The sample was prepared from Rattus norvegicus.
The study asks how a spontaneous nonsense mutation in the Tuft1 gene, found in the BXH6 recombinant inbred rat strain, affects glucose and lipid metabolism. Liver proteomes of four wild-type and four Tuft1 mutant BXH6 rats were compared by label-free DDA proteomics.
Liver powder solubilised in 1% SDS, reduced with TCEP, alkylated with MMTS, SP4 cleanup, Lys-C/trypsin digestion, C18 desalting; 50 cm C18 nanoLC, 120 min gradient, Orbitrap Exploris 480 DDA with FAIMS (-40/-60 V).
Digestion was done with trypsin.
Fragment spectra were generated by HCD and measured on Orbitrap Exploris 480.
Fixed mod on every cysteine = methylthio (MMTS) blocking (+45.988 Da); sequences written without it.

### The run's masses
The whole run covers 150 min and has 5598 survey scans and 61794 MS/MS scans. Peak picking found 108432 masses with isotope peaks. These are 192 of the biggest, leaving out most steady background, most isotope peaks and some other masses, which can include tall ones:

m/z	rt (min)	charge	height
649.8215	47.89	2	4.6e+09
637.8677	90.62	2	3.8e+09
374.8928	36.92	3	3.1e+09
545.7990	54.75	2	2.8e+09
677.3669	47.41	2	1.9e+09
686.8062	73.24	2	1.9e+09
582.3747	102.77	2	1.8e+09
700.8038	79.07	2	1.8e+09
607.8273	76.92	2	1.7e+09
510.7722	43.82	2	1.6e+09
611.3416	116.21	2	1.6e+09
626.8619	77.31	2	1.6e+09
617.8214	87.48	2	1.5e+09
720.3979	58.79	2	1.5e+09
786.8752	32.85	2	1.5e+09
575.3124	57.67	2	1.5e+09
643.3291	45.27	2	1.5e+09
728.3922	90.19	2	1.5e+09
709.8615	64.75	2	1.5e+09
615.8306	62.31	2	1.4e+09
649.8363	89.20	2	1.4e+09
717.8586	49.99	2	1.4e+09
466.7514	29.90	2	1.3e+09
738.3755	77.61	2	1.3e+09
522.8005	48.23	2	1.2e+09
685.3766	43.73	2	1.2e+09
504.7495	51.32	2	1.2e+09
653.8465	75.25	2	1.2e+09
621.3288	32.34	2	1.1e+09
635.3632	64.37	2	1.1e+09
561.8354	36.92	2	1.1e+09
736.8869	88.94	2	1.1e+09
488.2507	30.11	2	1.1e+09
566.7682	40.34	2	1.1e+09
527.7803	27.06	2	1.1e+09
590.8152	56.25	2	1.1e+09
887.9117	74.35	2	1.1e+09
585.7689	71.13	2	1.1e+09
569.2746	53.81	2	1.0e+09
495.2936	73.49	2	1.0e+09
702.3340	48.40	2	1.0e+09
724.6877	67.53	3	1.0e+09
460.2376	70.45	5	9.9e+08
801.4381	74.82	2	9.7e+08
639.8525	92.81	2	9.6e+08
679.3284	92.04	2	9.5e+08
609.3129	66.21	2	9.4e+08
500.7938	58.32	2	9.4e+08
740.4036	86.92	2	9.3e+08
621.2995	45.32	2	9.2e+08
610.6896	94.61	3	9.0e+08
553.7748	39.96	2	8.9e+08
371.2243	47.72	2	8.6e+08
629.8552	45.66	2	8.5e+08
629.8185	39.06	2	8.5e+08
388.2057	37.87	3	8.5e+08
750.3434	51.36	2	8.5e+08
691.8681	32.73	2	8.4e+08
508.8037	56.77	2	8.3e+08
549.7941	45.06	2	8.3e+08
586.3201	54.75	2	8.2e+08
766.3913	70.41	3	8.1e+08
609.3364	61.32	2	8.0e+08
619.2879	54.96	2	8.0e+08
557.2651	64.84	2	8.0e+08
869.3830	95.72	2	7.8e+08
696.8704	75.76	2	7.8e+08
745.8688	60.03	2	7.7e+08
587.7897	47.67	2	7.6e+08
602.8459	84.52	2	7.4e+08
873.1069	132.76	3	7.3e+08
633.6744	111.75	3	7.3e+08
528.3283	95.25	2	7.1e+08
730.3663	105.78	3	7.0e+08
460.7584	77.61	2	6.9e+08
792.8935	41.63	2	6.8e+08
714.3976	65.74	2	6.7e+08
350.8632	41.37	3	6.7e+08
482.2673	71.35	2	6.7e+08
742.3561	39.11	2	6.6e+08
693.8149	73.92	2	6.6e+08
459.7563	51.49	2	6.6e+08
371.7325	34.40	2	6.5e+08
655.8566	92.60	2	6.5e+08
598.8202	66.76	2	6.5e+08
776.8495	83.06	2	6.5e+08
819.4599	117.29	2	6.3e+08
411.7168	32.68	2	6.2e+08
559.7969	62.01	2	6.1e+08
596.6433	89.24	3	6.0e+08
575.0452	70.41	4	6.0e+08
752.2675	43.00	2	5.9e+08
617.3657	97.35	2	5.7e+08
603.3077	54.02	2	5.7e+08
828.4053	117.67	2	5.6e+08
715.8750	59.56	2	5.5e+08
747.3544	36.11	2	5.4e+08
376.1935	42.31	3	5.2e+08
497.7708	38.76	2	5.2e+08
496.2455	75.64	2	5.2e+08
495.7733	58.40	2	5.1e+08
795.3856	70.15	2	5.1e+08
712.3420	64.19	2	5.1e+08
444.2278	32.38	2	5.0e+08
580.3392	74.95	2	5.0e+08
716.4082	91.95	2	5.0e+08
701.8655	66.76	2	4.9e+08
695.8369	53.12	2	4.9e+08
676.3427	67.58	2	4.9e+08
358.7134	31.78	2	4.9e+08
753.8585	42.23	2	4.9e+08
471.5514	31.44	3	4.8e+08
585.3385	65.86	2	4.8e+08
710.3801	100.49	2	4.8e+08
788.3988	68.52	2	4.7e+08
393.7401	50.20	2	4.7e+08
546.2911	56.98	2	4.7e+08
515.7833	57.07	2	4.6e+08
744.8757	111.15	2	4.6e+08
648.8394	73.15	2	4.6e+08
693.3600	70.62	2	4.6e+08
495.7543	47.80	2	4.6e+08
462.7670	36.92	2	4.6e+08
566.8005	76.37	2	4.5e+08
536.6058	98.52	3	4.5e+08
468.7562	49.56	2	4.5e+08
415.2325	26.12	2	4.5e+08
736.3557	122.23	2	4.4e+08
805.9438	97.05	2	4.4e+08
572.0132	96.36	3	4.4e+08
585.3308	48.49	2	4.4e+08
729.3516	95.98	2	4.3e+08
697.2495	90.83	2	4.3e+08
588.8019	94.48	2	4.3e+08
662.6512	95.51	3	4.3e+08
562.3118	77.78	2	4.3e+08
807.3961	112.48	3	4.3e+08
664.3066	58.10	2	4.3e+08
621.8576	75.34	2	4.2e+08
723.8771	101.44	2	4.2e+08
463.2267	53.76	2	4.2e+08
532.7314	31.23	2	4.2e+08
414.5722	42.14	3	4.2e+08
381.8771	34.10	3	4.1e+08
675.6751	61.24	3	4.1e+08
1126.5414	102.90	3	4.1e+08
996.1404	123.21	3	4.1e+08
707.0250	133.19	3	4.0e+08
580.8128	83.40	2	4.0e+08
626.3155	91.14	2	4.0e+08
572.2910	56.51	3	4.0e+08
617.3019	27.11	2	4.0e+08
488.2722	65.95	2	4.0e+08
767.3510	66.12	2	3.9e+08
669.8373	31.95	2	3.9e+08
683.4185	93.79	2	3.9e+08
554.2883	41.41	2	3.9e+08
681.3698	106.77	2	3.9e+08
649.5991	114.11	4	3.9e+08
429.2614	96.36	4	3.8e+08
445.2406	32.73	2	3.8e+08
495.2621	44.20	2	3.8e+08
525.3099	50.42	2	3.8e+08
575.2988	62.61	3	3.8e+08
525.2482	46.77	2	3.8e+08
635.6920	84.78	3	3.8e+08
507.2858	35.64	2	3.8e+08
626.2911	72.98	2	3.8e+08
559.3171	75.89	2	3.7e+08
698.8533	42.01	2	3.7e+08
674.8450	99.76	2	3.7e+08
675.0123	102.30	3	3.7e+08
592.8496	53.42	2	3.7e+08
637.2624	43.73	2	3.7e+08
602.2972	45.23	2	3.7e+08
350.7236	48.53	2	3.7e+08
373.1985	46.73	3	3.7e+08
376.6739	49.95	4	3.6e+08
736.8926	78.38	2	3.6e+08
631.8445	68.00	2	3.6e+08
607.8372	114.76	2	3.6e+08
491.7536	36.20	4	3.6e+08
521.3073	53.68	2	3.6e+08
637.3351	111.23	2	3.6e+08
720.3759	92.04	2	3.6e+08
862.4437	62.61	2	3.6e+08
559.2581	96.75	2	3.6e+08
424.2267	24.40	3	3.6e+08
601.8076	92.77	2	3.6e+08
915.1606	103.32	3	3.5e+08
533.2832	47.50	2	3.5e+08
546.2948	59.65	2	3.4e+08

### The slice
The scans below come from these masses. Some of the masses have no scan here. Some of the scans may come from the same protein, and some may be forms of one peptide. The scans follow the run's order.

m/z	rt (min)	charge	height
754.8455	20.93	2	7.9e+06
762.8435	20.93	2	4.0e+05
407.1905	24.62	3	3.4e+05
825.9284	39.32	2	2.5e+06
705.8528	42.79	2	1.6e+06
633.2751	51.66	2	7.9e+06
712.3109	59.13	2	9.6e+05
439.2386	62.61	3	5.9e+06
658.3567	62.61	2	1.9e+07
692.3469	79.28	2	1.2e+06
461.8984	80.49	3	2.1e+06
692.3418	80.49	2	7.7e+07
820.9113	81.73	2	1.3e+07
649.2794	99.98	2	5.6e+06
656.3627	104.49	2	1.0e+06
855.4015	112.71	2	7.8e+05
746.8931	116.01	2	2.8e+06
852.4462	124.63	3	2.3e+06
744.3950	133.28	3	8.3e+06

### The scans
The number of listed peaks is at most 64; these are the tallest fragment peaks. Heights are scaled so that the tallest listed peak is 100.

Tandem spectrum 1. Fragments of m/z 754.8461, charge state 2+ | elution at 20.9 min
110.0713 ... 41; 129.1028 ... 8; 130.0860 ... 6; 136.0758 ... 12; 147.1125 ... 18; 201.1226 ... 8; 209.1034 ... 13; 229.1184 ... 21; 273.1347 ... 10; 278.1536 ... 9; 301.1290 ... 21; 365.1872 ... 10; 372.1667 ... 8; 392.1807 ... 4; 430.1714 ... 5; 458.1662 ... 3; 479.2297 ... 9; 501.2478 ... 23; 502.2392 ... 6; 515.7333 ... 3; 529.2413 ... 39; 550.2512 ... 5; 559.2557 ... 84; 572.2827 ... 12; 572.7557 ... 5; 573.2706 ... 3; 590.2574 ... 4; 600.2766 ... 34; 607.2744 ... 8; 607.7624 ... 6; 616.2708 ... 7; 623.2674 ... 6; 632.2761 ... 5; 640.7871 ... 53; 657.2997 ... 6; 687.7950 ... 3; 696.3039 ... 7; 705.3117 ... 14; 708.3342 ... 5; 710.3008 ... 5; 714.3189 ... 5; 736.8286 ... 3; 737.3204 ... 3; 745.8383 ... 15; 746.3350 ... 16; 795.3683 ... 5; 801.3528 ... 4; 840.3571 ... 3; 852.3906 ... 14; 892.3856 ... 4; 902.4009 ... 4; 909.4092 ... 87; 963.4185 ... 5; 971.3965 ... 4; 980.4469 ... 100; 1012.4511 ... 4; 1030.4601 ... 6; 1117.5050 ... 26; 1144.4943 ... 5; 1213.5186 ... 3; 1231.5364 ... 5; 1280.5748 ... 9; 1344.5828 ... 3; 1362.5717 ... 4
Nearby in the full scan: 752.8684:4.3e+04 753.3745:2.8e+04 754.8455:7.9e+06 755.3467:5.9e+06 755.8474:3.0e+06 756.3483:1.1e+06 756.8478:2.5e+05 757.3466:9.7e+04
Assignments: immonium H 110.0713, y1-H2O 129.1028, y1-NH3 130.0860, immonium Y 136.0758, y1 147.1125, a2 201.1226, int. HA 209.1034, b2 229.1184, int. YH-CO 273.1347, y2 278.1536, int. YH 301.1290, y3 365.1872, int. YHA 372.1667, b3 392.1807, int. EYH 430.1714, y4 479.2297, a4 501.2478, b10++ 515.7333, b4 529.2413, y11-H2O++ 550.2512, y11++ 559.2557, a5 572.2827, b11++ 572.7557, y5-NH3 590.2574, b5 600.2766, b12-NH3++ 607.7624, b12++ 616.2708, y12-NH3++ 632.2761, y12++ 640.7871, b6 657.2997, b7-H2O 696.3039, y13++ 705.3117, y6 708.3342, b7 714.3189, precursor-H2O++ 745.8383, precursor-NH3++ 746.3350, y7 795.3683, b8 801.3528, y8 852.3906, y9-NH3 892.3856, b9 902.4009, y9 909.4092, y10-NH3 963.4185, y10 980.4469, b10-H2O 1012.4511, b10 1030.4601, y11 1117.5050, b11 1144.4943, b12-H2O 1213.5186, b12 1231.5364, y12 1280.5748, b13 1362.5717
Candidate: VEYHAGGSTQNSMK (almost certain)
Source protein: Adenosine kinase (Adk, Q64640)

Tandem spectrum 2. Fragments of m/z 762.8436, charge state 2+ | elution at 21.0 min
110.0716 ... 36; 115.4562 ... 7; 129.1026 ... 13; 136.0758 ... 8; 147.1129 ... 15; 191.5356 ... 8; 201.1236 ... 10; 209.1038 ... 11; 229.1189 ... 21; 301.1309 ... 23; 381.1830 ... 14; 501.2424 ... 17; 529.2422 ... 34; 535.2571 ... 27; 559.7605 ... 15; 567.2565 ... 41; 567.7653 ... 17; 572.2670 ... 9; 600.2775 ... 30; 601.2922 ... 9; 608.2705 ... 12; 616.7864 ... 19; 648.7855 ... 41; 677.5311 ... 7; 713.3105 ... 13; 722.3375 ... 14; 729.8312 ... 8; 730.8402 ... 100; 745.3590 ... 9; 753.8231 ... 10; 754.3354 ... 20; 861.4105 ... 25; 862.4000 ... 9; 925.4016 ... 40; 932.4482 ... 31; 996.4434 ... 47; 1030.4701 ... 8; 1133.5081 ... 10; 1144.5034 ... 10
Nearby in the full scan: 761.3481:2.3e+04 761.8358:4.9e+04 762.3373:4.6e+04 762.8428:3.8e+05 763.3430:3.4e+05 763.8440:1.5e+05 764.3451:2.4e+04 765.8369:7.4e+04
Against scan 1, the neutral mass is about 16.00 Da heavier. Shared peaks include that scan's b2, b4, b5, b10, b11 and y1. Moved by the same mass, divided by the ion's charge: that scan's y3 to 381.1830, y9 to 925.4016, y10 to 996.4434, y11 to 1133.5081, y11++ to 567.2565.
Assignments: immonium H 110.0716, y1-H2O 129.1026, immonium Y 136.0758, y1 147.1129, a2 201.1236, int. HA 209.1038, b2 229.1189, int. YH 301.1309, y3 381.1830, b4 529.2422, y11-CH4SO++ 535.2571, y11++ 567.2565, b5 600.2775, y12-CH4SO++ 616.7864, y12++ 648.7855, y13++ 713.3105, precursor-CH4SO++ 730.8402, precursor-NH3++ 754.3354, y9-CH4SO 861.4105, y9 925.4016, y10-CH4SO 932.4482, y10 996.4434, b10 1030.4701, y11 1133.5081, b11 1144.5034
Candidate: VEYHAGGSTQNSM(ox)K (almost certain)
Source protein: Adenosine kinase (Adk, Q64640)

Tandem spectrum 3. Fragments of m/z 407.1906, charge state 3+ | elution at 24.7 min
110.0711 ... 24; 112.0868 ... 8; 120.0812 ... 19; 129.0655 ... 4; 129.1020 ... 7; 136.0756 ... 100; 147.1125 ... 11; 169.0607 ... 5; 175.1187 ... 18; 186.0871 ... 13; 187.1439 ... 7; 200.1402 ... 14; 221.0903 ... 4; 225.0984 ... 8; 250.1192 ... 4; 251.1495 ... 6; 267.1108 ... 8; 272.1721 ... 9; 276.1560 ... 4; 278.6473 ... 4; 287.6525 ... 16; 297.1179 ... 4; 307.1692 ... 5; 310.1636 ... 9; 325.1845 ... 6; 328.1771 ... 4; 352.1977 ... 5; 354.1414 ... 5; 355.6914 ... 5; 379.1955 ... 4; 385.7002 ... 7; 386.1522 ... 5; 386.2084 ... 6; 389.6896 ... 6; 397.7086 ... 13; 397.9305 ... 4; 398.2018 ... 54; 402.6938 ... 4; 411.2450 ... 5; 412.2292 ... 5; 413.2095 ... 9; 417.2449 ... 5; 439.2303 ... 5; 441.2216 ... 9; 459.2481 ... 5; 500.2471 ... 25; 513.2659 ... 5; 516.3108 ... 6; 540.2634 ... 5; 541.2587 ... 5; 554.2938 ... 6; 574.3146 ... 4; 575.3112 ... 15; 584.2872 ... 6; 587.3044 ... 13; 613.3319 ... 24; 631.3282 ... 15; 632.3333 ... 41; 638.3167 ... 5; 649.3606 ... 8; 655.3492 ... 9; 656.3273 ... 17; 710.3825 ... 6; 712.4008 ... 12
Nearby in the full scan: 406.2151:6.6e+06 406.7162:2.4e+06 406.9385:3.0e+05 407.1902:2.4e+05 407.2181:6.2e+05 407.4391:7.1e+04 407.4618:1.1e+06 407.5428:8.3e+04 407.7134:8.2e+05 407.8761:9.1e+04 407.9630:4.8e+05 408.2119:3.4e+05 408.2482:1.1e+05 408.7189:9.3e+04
Assignments: immonium H 110.0711, y1-H2O 129.1020, y1 147.1125, y2 276.1560, y5++ 307.1692, y7++ 386.2084, y4 500.2471, y5 613.3319
Candidate: MTSEASLSHEK (more likely than not)
Source protein: Ankyrin repeat domain containing 26 (Ankrd26, M0R3T8), if the peptide is right

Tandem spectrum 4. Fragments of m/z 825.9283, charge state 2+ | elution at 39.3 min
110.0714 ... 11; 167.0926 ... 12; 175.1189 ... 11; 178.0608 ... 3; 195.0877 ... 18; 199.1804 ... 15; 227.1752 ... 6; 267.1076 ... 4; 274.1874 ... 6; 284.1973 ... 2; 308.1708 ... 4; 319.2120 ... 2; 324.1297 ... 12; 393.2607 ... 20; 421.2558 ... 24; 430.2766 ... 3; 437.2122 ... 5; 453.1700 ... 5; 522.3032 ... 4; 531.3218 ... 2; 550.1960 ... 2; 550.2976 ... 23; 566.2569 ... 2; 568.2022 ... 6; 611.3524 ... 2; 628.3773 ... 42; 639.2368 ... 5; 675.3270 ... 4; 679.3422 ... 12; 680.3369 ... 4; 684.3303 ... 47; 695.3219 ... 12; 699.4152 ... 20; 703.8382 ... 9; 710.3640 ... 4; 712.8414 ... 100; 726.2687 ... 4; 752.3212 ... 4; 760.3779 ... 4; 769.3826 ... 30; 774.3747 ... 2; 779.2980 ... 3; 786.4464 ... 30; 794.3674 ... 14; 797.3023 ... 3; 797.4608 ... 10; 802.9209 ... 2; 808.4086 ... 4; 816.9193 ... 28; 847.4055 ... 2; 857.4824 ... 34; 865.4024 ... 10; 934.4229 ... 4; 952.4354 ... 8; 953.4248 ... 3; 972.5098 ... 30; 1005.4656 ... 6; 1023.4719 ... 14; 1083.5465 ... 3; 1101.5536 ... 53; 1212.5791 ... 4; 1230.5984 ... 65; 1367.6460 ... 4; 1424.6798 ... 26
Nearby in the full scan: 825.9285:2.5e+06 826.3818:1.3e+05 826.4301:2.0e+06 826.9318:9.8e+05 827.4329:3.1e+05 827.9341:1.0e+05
Assignments: immonium H 110.0714, int. GH-CO 167.0926, y1 175.1189, int. GH 195.0877, a2 199.1804, b2 227.1752, int. HE 267.1076, y2 274.1874, b3 284.1973, int. IGH 308.1708, int. GHE 324.1297, a4 393.2607, b4 421.2558, y4 430.2766, int. IGHE 437.2122, int. GHEE 453.1700, a5 522.3032, y5 531.3218, b5 550.2976, y6-NH3 611.3524, y6 628.3773, y13-H2O++ 675.3270, b6 679.3422, b14-H2O++ 680.3369, y13++ 684.3303, y7 699.4152, y14-H2O++ 703.8382, y14++ 712.8414, y15-H2O++ 760.3779, y15++ 769.3826, y8 786.4464, b7 794.3674, precursor-H2O++ 816.9193, y9 857.4824, b8 865.4024, b9-H2O 934.4229, b9 952.4354, y10 972.5098, b10-H2O 1005.4656, b10 1023.4719, y11-H2O 1083.5465, y11 1101.5536, y12-H2O 1212.5791, y12 1230.5984, y13 1367.6460, y14 1424.6798
Candidate: IIGHEEDASAPTGVVR (almost certain)
Source protein: Immunity-related GTPase family M protein (Irgm, Q6AYC2)

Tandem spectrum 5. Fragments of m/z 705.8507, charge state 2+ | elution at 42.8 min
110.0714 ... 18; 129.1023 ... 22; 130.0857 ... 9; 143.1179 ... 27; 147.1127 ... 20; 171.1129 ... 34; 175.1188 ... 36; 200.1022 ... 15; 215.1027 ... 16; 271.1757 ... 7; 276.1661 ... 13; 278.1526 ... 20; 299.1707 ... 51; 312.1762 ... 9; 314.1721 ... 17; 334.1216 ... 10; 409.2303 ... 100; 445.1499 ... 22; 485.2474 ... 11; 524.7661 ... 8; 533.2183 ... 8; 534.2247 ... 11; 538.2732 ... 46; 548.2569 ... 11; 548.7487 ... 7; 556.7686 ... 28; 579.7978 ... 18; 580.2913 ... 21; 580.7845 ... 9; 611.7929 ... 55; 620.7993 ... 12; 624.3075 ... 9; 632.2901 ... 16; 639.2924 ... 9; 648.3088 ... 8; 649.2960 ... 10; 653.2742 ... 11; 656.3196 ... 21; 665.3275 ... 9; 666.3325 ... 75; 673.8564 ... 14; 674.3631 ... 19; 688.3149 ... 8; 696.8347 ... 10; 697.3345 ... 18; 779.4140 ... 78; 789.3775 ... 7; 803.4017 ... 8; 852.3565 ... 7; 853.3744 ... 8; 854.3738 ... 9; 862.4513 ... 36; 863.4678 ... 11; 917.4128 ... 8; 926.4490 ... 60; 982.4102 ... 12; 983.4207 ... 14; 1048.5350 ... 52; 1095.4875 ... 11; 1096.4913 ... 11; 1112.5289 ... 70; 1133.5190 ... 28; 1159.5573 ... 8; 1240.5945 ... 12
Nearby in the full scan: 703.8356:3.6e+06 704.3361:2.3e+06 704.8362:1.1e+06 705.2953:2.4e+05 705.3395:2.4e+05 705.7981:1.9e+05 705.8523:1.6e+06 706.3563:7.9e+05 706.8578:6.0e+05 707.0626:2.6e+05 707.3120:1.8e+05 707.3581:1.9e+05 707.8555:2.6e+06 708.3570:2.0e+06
Assignments: immonium H 110.0714, a2 143.1179, b2 171.1129, y1 175.1188, int. AQ 200.1022, a3 271.1757, b3 299.1707, y2 312.1762, int. WM(ox) 334.1216, y3 409.2303, b4 485.2474, y8-CH4SO++ 524.7661, int. AQWM(ox) 533.2183, y4 538.2732, y8-NH3++ 548.2569, y8++ 556.7686, y9-H2O++ 611.7929, y9++ 620.7993, b5 632.2901, y10++ 656.3196, y5 666.3325, precursor-CH4SO++ 673.8564, precursor-CH4SO++ 13C 674.3631, precursor-NH3++ 697.3345, y6 779.4140, y7-CH4SO 862.4513, y7 926.4490, y8-CH4SO 1048.5350, y8 1112.5289, y9 1240.5945
Candidate: VAQWM(ox)IQEPHR (almost certain)
Source protein: Adenosine kinase (Adk, Q64640)

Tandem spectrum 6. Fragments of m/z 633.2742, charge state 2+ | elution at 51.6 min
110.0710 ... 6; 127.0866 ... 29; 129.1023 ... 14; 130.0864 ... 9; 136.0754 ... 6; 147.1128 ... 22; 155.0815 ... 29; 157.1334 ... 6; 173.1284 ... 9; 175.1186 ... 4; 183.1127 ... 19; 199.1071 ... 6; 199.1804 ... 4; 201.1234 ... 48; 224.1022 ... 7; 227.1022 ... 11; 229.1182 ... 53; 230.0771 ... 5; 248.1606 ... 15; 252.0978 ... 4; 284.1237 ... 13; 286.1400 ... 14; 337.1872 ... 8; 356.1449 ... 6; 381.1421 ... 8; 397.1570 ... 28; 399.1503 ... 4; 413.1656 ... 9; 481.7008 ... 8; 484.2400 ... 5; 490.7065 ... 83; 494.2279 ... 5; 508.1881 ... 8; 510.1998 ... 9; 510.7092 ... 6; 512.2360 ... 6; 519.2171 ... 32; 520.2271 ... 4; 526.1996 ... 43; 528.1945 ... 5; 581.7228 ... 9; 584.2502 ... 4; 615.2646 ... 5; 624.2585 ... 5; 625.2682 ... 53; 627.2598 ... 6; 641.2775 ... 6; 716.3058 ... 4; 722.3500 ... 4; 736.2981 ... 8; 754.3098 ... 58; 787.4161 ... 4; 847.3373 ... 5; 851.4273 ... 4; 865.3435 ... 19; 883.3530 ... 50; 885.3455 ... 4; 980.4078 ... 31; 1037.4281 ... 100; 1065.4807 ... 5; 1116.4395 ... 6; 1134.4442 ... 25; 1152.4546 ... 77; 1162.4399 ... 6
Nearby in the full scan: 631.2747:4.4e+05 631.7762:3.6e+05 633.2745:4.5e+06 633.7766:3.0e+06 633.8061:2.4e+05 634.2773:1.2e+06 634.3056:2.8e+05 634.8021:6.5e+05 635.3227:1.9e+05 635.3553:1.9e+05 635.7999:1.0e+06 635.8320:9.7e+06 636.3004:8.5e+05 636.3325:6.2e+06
Assignments: int. GP-CO 127.0866, y1-H2O 129.1023, y1-NH3 130.0864, y1 147.1128, int. GP 155.0815, int. PE-CO 199.1071, a2 201.1234, int. PE 227.1022, b2 229.1182, y2 248.1606, int. GPE 284.1237, b3 286.1400, int. PEE 356.1449, y3 397.1570, int. DGPE 399.1503, int. GPEE 413.1656, y8-H2O++ 481.7008, a5 484.2400, y8++ 490.7065, b5-H2O 494.2279, y4-H2O 508.1881, y9-NH3++ 510.7092, b5 512.2360, y9++ 519.2171, y4 526.1996, y5 625.2682, b6 641.2775, y6-H2O 736.2981, y6 754.3098, y7-H2O 865.3435, y7 883.3530, y8 980.4078, y9 1037.4281, y10-H2O 1134.4442, y10 1152.4546
Candidate: LDGPEEVECTK (almost certain)
Source protein: Beta-2-glycoprotein 1 (Apoh, P26644)

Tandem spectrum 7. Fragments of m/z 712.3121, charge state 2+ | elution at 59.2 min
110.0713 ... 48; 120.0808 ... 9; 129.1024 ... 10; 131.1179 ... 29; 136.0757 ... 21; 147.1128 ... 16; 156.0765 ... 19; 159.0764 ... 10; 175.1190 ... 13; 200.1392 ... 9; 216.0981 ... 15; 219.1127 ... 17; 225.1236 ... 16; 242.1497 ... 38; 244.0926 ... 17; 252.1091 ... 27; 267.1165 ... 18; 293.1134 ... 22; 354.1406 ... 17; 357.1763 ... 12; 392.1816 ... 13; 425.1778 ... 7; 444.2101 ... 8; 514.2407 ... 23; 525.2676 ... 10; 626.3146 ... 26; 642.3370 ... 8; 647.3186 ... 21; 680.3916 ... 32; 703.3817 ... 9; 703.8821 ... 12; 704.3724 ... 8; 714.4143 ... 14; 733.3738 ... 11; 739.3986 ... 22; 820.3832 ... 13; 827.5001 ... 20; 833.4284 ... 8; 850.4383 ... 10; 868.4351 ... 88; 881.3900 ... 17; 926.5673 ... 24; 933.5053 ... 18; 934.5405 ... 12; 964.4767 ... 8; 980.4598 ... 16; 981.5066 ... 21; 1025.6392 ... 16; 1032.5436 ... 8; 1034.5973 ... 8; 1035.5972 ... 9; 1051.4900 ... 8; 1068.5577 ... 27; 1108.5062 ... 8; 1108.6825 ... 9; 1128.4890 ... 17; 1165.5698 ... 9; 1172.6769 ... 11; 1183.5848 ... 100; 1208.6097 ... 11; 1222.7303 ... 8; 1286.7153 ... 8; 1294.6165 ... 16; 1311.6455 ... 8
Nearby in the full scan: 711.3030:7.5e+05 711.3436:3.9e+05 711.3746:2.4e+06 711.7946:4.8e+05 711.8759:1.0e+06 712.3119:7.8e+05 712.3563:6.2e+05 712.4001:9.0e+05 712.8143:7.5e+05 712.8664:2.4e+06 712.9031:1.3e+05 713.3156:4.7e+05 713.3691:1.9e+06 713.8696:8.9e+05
Assignments: immonium H 110.0713, immonium F 120.0808, y1 156.0765, b2 159.0764, y4 514.2407, y5 642.3370, y7 868.4351
Candidate: TGCTFPEKPNFH (highly likely)
Source protein: a variant or close relative of Adenosine kinase (Adk, Q64640)
Probably co-isolated: IQDSLEITNTYK/2 at m/z 712.87, with y1 147.1128, b2 242.1497, b3 357.1763, b4 444.2101, y4 525.2676, y5 626.3146, y6 739.3986, y9 1068.5577, y10 1183.5848, y11 1311.6455

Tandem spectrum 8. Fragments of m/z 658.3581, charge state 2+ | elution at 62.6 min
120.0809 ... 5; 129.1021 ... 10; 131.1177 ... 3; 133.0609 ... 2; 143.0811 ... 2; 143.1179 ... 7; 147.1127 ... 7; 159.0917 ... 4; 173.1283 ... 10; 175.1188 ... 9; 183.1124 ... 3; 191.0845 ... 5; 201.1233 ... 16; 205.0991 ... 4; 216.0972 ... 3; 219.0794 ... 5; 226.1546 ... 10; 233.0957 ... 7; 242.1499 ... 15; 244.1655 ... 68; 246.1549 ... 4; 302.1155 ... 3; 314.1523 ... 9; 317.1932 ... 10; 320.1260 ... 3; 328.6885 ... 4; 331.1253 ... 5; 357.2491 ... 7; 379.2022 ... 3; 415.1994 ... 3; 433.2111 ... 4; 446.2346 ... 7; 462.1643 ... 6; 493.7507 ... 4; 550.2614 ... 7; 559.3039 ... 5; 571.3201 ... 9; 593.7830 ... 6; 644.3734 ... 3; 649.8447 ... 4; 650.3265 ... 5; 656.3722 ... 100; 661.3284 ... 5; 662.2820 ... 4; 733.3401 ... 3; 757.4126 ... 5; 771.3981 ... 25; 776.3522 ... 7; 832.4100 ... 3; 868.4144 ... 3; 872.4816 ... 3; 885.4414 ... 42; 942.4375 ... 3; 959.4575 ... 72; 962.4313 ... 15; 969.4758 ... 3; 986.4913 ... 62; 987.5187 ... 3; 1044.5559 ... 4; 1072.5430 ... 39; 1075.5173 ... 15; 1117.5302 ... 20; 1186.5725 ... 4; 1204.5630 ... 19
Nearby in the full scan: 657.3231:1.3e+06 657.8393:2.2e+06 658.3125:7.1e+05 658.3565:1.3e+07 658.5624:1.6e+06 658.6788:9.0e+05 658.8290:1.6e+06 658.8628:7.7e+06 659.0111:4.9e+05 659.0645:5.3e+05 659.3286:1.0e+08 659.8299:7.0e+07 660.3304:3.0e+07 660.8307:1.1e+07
Assignments: y1-H2O 129.1021, y1 147.1127, immonium W 159.0917, y2-H2O 226.1546, y2 244.1655, y3 357.2491, b6++ 379.2022, y5 559.3039, b5 571.3201, precursor-NH3++ 649.8447, b8-NH3 942.4375, b8 959.4575, b9 1072.5430
Candidate: RDSVLWSDIPK (almost certain)
Source protein: Peroxisomal acyl-coenzyme A oxidase 3 (Acox3, Q63448)
Probably co-isolated: LSMTNDPLEAAR/2 at m/z 659.33, with y1 175.1188, b2 201.1233, y2 246.1549, y3 317.1932, b4 433.2111, y4 446.2346, y6 656.3722, b6 662.2820, y7 771.3981, y8 885.4414, y9 986.4913, y10 1117.5302, y11 1204.5630

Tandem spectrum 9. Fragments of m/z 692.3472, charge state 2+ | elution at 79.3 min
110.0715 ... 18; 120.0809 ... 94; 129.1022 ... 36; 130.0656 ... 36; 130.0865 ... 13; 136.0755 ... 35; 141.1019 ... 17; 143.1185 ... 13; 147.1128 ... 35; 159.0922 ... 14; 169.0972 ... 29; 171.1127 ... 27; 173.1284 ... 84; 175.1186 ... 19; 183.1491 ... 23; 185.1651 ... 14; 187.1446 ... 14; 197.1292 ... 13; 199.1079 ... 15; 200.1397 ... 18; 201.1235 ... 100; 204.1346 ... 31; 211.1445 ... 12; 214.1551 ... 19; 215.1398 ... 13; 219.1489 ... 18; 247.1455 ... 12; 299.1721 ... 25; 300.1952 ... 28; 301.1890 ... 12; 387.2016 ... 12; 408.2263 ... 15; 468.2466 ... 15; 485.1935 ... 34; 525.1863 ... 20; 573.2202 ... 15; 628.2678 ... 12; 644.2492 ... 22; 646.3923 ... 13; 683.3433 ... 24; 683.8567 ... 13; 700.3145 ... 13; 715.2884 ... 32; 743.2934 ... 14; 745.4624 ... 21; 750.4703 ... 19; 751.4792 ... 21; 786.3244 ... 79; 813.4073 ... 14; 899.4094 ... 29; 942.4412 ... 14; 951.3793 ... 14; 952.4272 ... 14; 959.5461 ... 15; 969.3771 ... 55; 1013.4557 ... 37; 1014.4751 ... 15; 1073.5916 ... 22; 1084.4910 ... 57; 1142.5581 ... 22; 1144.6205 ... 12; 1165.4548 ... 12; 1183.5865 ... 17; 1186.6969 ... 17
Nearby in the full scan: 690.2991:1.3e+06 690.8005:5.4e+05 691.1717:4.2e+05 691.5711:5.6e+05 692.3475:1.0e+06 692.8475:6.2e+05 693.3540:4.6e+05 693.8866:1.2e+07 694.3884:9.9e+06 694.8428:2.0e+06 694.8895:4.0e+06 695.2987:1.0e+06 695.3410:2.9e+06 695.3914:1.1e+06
Assignments: y1-H2O 129.1022, y1-NH3 130.0865, immonium Y 136.0755, y1 147.1128, a2 173.1284, b2 201.1235, int. ANL 299.1721, b3 300.1952, b5-NH3 468.2466, y4 573.2202, y5 644.2492, precursor-H2O++ 683.3433, y6 715.2884, y7 786.3244, y8 899.4094, y9 1013.4557, y10 1084.4910
Candidate: SLVANLAAANCYK (almost certain)
Source protein: Adenosine kinase (Adk, Q64640)

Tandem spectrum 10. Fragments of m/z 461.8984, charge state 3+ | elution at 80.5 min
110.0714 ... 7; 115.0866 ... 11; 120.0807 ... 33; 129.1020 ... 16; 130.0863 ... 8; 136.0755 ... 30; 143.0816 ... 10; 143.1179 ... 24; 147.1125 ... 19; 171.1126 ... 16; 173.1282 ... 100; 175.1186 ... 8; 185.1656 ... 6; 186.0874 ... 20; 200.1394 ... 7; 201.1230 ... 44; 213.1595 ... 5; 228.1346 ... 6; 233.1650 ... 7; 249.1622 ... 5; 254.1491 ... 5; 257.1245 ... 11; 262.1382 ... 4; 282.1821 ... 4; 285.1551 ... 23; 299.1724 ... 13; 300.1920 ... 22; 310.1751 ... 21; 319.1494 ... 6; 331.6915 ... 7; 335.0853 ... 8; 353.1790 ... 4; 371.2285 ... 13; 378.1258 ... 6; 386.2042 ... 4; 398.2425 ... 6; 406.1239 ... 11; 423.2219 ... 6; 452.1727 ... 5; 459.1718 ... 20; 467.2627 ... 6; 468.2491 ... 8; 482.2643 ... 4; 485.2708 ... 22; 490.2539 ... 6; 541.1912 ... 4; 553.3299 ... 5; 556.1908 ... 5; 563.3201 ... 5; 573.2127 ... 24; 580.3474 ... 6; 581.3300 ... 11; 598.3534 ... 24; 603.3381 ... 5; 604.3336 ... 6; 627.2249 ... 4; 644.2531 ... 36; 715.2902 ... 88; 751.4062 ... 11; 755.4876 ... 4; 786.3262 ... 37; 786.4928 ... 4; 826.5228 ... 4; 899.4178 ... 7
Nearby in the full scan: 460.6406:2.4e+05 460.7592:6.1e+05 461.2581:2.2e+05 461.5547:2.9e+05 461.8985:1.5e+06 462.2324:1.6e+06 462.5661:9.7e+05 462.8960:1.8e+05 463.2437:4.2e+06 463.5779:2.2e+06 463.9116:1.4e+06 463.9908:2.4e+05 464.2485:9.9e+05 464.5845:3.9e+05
Same neutral mass as scan 9, in a different charge state. Shared peaks include that scan's b2, b3, y1, y4, y5, y6, y7 and y8.
Assignments: int. AA-CO 115.0866, y1-H2O 129.1020, y1-NH3 130.0863, immonium Y 136.0755, int. AA 143.0816, int. VA-CO 143.1179, y1 147.1125, int. VA 171.1126, a2 173.1282, int. LV-CO 185.1656, int. AN 186.0874, int. NL-CO 200.1394, b2 201.1230, int. LV 213.1595, int. NL 228.1346, int. AAN 257.1245, b3-H2O 282.1821, int. VAN 285.1551, int. ANL 299.1724, b3 300.1920, y2 310.1751, int. ANC 335.0853, b4 371.2285, int. AANC 406.1239, y3 459.1718, b5-H2O 467.2627, b5-NH3 468.2491, b5 485.2708, y4-NH3 556.1908, y4 573.2127, b6-H2O 580.3474, b6-NH3 581.3300, b6 598.3534, y5-NH3 627.2249, y5 644.2531, y6 715.2902, y7 786.3262, y8 899.4178
Candidate: SLVANLAAANCYK (almost certain)
Source protein: Adenosine kinase (Adk, Q64640)

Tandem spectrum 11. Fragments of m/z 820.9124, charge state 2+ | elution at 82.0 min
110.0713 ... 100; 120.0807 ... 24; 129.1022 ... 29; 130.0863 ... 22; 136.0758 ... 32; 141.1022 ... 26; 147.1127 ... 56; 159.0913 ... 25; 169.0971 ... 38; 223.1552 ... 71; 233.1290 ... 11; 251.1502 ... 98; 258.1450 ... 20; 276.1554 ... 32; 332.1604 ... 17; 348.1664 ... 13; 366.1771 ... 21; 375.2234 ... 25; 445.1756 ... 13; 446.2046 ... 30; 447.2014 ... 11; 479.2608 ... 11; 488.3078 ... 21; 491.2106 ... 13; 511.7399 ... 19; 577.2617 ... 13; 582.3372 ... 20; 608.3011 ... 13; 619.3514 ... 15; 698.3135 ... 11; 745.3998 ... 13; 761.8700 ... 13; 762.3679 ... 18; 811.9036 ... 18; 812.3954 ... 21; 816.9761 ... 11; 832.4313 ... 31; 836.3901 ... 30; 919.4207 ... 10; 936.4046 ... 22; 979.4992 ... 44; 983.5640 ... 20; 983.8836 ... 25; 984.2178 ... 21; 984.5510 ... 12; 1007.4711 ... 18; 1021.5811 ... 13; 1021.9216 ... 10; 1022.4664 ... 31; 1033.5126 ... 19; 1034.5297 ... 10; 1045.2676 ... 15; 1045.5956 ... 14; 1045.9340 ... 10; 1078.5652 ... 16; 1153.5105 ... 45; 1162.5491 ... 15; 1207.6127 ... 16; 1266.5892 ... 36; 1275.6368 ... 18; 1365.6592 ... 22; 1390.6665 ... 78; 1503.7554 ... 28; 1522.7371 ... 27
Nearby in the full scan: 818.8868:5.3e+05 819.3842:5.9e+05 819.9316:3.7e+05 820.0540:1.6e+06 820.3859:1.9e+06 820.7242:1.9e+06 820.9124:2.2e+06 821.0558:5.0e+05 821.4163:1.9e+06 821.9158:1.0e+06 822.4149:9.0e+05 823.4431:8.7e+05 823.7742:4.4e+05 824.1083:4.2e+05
Assignments: immonium H 110.0713, y1-H2O 129.1022, y1-NH3 130.0863, y1 147.1127, immonium W 159.0913, a2 223.1552, b2 251.1502, y2-H2O 258.1450, y2 276.1554, b3-H2O 348.1664, b3 366.1771, y3 375.2234, b4 479.2608, y4 488.3078, b8++ 511.7399, b9++ 577.2617, b5 608.3011, y5 619.3514, precursor-H2O++ 811.9036, precursor-NH3++ 812.3954, b7 836.3901, b8 1022.4664, y8 1033.5126, b9 1153.5105, y9 1162.5491, b10 1266.5892, y10 1275.6368, b11 1365.6592, y11 1390.6665, y12 1503.7554
Candidate: HLDLENNWMLVEK (almost certain)
Source protein: Adenosine kinase (Adk, Q64640)

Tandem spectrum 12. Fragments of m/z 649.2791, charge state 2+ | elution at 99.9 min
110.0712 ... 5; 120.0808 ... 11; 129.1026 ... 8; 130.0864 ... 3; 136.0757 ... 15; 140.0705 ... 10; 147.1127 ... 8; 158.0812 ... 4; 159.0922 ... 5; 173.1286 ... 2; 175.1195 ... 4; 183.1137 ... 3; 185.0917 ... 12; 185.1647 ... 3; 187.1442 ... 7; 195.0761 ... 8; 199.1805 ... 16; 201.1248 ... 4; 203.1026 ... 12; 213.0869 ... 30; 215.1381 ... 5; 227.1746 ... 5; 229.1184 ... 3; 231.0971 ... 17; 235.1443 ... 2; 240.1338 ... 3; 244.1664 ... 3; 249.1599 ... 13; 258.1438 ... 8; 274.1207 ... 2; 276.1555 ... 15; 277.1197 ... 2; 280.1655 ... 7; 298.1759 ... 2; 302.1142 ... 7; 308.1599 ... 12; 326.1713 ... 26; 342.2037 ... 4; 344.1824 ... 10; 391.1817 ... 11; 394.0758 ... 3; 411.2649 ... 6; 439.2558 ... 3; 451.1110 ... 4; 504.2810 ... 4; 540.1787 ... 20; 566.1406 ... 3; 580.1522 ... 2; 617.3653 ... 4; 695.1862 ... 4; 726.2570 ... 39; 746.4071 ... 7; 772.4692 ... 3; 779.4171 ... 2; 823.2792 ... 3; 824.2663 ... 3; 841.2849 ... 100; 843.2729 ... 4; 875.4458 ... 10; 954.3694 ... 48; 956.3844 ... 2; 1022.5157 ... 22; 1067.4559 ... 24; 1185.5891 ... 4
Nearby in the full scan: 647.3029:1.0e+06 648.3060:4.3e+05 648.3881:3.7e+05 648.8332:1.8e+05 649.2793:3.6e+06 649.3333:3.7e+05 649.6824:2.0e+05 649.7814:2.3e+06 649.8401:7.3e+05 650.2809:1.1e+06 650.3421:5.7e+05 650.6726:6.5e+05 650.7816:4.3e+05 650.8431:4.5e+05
Assignments: y1-H2O 129.1026, y1-NH3 130.0864, y1 147.1127, immonium W 159.0922, int. TL-CO 187.1442, int. LI-CO 199.1805, int. ID-CO 201.1248, a2 203.1026, b2-H2O 213.0869, int. TL 215.1381, int. LI 227.1746, int. ID 229.1184, b2 231.0971, y2-H2O 258.1438, int. DW-CO 274.1207, y2 276.1555, int. DW 302.1142, b3-H2O 326.1713, int. LID 342.2037, b3 344.1824, y3 391.1817, int. CDE 394.0758, b4-H2O 439.2558, int. DWC 451.1110, y4 540.1787, int. DWCD 566.1406, int. WCDE 580.1522, y5 726.2570, y6-H2O 823.2792, y6-NH3 824.2663, y6 841.2849, y7 954.3694, y8 1067.4559
Candidate: ETLIDWCDEK (almost certain)
Source protein: Gephyrin (Gphn, Q03555)
Probably co-isolated: LYFEELSLER/2 at m/z 649.84, with y1 175.1195, y4 504.2810, y5 617.3653, y6 746.4071, y7 875.4458, y8 1022.5157

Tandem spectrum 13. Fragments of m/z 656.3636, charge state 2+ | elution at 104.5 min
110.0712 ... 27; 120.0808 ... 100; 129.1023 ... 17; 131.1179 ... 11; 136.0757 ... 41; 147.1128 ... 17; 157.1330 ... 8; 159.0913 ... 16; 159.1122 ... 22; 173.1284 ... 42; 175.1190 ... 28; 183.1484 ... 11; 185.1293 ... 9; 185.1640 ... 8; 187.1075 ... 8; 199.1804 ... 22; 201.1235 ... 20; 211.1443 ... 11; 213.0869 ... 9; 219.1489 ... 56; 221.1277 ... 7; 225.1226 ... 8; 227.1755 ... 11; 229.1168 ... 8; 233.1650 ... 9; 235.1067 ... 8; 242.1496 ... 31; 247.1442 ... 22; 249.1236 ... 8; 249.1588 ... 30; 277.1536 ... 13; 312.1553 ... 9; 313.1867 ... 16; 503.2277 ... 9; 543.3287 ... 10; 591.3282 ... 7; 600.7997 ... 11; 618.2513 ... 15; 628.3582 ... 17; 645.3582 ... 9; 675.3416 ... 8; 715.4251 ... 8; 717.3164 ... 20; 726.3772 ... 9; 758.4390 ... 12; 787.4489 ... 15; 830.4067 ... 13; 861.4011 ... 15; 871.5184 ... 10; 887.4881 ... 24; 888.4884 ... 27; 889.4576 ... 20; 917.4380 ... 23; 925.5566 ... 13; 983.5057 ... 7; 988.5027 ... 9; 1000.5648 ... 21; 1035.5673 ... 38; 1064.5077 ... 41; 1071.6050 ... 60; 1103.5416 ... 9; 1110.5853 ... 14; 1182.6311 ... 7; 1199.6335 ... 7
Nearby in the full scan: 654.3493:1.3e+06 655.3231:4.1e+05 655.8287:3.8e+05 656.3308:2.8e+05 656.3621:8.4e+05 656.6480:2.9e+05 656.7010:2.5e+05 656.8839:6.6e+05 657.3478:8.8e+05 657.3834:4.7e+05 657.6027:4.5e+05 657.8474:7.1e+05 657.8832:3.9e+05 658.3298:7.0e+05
Assignments: immonium F 120.0808, immonium Y 136.0757, y1 175.1190, a2 249.1588, b2 277.1536, y5 543.3287, y7 787.4489, y8 888.4884, y9 1035.5673
Candidate: YIFTMLSPLAR (more likely than not)
Source protein: DNA topoisomerase 2-alpha (Top2a, P41516), if the peptide is right
Probably co-isolated: IQAIELEDLLR/2 at m/z 656.88, with b2 242.1496, b3 313.1867, y5 645.3582, y6 758.4390, y7 887.4881, y8 1000.5648, y9 1071.6050

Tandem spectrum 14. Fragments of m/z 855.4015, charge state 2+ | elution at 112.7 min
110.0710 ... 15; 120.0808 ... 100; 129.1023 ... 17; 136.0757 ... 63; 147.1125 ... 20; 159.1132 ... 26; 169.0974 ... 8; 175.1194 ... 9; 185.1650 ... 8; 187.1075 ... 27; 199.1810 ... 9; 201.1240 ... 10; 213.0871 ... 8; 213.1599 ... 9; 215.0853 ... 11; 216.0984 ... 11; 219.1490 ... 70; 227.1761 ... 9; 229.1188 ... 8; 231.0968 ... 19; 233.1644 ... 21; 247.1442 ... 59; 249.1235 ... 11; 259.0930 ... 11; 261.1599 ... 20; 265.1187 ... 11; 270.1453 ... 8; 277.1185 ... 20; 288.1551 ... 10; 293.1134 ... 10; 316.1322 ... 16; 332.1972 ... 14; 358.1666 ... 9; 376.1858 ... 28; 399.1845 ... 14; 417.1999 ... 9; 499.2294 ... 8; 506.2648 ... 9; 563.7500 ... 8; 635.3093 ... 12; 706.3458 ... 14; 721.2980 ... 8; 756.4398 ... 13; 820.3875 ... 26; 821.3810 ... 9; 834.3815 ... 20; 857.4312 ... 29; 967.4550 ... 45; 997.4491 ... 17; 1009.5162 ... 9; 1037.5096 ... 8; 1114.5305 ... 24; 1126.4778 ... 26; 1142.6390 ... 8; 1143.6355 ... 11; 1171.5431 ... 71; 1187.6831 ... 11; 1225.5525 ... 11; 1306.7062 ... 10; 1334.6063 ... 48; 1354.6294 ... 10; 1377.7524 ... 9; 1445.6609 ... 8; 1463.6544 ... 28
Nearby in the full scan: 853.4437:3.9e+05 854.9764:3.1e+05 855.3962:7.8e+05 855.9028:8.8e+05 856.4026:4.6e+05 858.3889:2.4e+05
Assignments: immonium F 120.0808, y1-H2O 129.1023, immonium Y 136.0757, y1 147.1125, a2 219.1490, b2 247.1442, int. FE-CO 249.1235, int. EY-CO 265.1187, int. FE 277.1185, int. EY 293.1134, b3 376.1858, y4 506.2648, y5 635.3093, y6 706.3458, y7 820.3875, y8 967.4550, y9 1114.5305, y10 1171.5431, y11 1334.6063, y12-H2O 1445.6609, y12 1463.6544
Candidate: VFEYGFFNAEDMLK (almost certain)
Source protein: Peroxisomal acyl-coenzyme A oxidase 3 (Acox3, Q63448)

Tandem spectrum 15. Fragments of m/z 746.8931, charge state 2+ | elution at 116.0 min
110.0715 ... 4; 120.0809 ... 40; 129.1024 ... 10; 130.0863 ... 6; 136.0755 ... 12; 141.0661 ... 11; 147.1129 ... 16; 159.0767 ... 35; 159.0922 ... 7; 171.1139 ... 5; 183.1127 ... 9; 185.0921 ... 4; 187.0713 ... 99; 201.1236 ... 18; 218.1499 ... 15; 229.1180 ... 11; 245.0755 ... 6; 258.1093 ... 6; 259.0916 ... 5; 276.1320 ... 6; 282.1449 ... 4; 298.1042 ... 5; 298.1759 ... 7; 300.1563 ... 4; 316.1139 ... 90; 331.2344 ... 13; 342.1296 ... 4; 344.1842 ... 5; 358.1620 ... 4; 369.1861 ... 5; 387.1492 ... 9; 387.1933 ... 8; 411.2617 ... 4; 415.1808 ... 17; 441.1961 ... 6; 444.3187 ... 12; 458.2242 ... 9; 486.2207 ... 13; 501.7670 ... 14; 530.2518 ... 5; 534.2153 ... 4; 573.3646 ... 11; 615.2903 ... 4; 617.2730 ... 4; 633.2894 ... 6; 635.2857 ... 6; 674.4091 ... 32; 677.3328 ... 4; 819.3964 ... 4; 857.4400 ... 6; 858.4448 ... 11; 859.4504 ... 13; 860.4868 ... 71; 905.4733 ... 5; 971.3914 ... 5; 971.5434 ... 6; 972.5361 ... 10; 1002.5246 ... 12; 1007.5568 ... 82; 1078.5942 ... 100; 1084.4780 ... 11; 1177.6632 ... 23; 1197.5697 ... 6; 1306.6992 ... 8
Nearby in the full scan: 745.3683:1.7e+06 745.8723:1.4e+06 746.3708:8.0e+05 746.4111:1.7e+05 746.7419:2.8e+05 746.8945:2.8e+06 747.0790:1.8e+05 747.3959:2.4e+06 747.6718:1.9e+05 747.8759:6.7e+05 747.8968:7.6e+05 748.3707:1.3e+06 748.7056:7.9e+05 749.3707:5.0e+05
Assignments: immonium F 120.0809, y1-H2O 129.1024, y1-NH3 130.0863, y1 147.1129, a2 159.0767, immonium W 159.0922, int. VA 171.1139, b2 187.0713, y2-NH3 201.1236, y2 218.1499, int. EV 229.1180, int. EE 259.0916, int. EVA-H2O 282.1449, b3-H2O 298.1042, int. EVA 300.1563, b3 316.1139, y3 331.2344, int. TEL 344.1842, int. EEV 358.1620, b4 415.1808, y4 444.3187, a5 458.2242, b5 486.2207, y5 573.3646, b6 633.2894, y6 674.4091, y7 860.4868, y8 1007.5568, y9 1078.5942, y10 1177.6632, y11 1306.6992
Candidate: GEEVAFWTELLAK (almost certain)
Source protein: Carboxylesterase 1C (Ces1c, P10959)

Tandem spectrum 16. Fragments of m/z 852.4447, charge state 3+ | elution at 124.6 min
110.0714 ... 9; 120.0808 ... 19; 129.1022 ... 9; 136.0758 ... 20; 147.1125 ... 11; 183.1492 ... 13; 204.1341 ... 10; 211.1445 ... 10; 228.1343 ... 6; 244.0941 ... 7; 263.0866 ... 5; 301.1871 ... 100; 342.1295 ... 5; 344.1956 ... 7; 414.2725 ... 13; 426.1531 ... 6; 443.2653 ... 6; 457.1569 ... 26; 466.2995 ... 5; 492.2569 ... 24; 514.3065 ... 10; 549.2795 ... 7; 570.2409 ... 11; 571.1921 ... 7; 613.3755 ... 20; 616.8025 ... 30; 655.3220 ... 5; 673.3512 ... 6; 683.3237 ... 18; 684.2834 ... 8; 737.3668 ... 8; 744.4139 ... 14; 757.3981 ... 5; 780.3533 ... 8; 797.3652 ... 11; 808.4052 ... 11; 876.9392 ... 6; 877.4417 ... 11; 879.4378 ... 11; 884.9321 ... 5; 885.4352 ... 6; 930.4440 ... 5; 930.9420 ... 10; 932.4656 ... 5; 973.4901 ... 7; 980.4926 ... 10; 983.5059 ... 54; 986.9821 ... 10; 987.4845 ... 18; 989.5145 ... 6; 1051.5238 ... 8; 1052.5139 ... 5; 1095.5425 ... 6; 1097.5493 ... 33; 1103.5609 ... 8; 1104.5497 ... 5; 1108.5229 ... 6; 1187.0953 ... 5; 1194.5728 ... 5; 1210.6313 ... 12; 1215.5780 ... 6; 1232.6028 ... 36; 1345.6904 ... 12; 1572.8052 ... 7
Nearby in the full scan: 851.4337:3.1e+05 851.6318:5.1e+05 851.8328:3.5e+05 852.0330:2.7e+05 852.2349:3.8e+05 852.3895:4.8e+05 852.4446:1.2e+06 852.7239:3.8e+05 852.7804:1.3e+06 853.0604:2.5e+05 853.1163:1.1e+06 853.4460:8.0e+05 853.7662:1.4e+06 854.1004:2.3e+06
Assignments: immonium F 120.0808, y1-H2O 129.1022, y1 147.1125, int. LP-CO 183.1492, y2 204.1341, int. LP 211.1445, int. LN 228.1343, int. NE 244.0941, y3 301.1871, int. PED 342.1295, b3 344.1956, y4 414.2725, b4 443.2653, int. PEDD 457.1569, y9++ 492.2569, b5 514.3065, y10++ 549.2795, int. PEDDL 570.2409, b6 613.3755, int. PEDDLL 683.3237, b7 744.4139, y9 983.5059, b10 989.5145, y10 1097.5493, b11 1103.5609, y11 1210.6313, b12-NH3 1215.5780, b12 1232.6028, b13 1345.6904, b15 1572.8052
Candidate: FPVVAVMSTGNELLNPEDDLLPGK (highly likely)
Source protein: Gephyrin (Gphn, Q03555)

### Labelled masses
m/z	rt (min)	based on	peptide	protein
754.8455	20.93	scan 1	VEYHAGGSTQNSMK	Adk
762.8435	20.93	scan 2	VEYHAGGSTQNSM(ox)K	Adk
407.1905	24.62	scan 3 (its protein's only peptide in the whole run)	MTSEASLSHEK (uncertain)	Ankrd26, if the peptide is right (rests on one peptide)
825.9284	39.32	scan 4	IIGHEEDASAPTGVVR	Irgm
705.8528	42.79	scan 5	VAQWM(ox)IQEPHR	Adk
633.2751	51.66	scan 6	LDGPEEVECTK	Apoh
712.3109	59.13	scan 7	TGCTFPEKPNFH	a variant or close relative of Adk
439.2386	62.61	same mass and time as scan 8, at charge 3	RDSVLWSDIPK	Acox3
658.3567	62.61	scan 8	RDSVLWSDIPK	Acox3
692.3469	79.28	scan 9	SLVANLAAANCYK	Adk
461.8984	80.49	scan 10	SLVANLAAANCYK	Adk
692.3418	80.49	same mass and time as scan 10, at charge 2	SLVANLAAANCYK	Adk
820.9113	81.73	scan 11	HLDLENNWMLVEK	Adk
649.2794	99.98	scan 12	ETLIDWCDEK	Gphn
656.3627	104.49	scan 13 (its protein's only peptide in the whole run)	YIFTMLSPLAR (uncertain)	Top2a, if the peptide is right (rests on one peptide)
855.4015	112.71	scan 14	VFEYGFFNAEDMLK	Acox3
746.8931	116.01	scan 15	GEEVAFWTELLAK	Ces1c
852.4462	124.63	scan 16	FPVVAVMSTGNELLNPEDDLLPGK	Gphn
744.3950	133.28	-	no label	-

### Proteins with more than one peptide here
- Scans 1, 2, 5, 7, 9, 10 and 11: 5 peptides of Adenosine kinase (Adk, Q64640) or of its close relatives.
- Scans 8 and 14: 2 peptides of Peroxisomal acyl-coenzyme A oxidase 3 (Acox3, Q63448). These scans cover residues 8-18 and 85-98 of its 700 residues.
- Scans 12 and 16: 2 peptides of Gephyrin (Gphn, Q03555). These scans cover residues 68-77 and 530-553 of its 768 residues.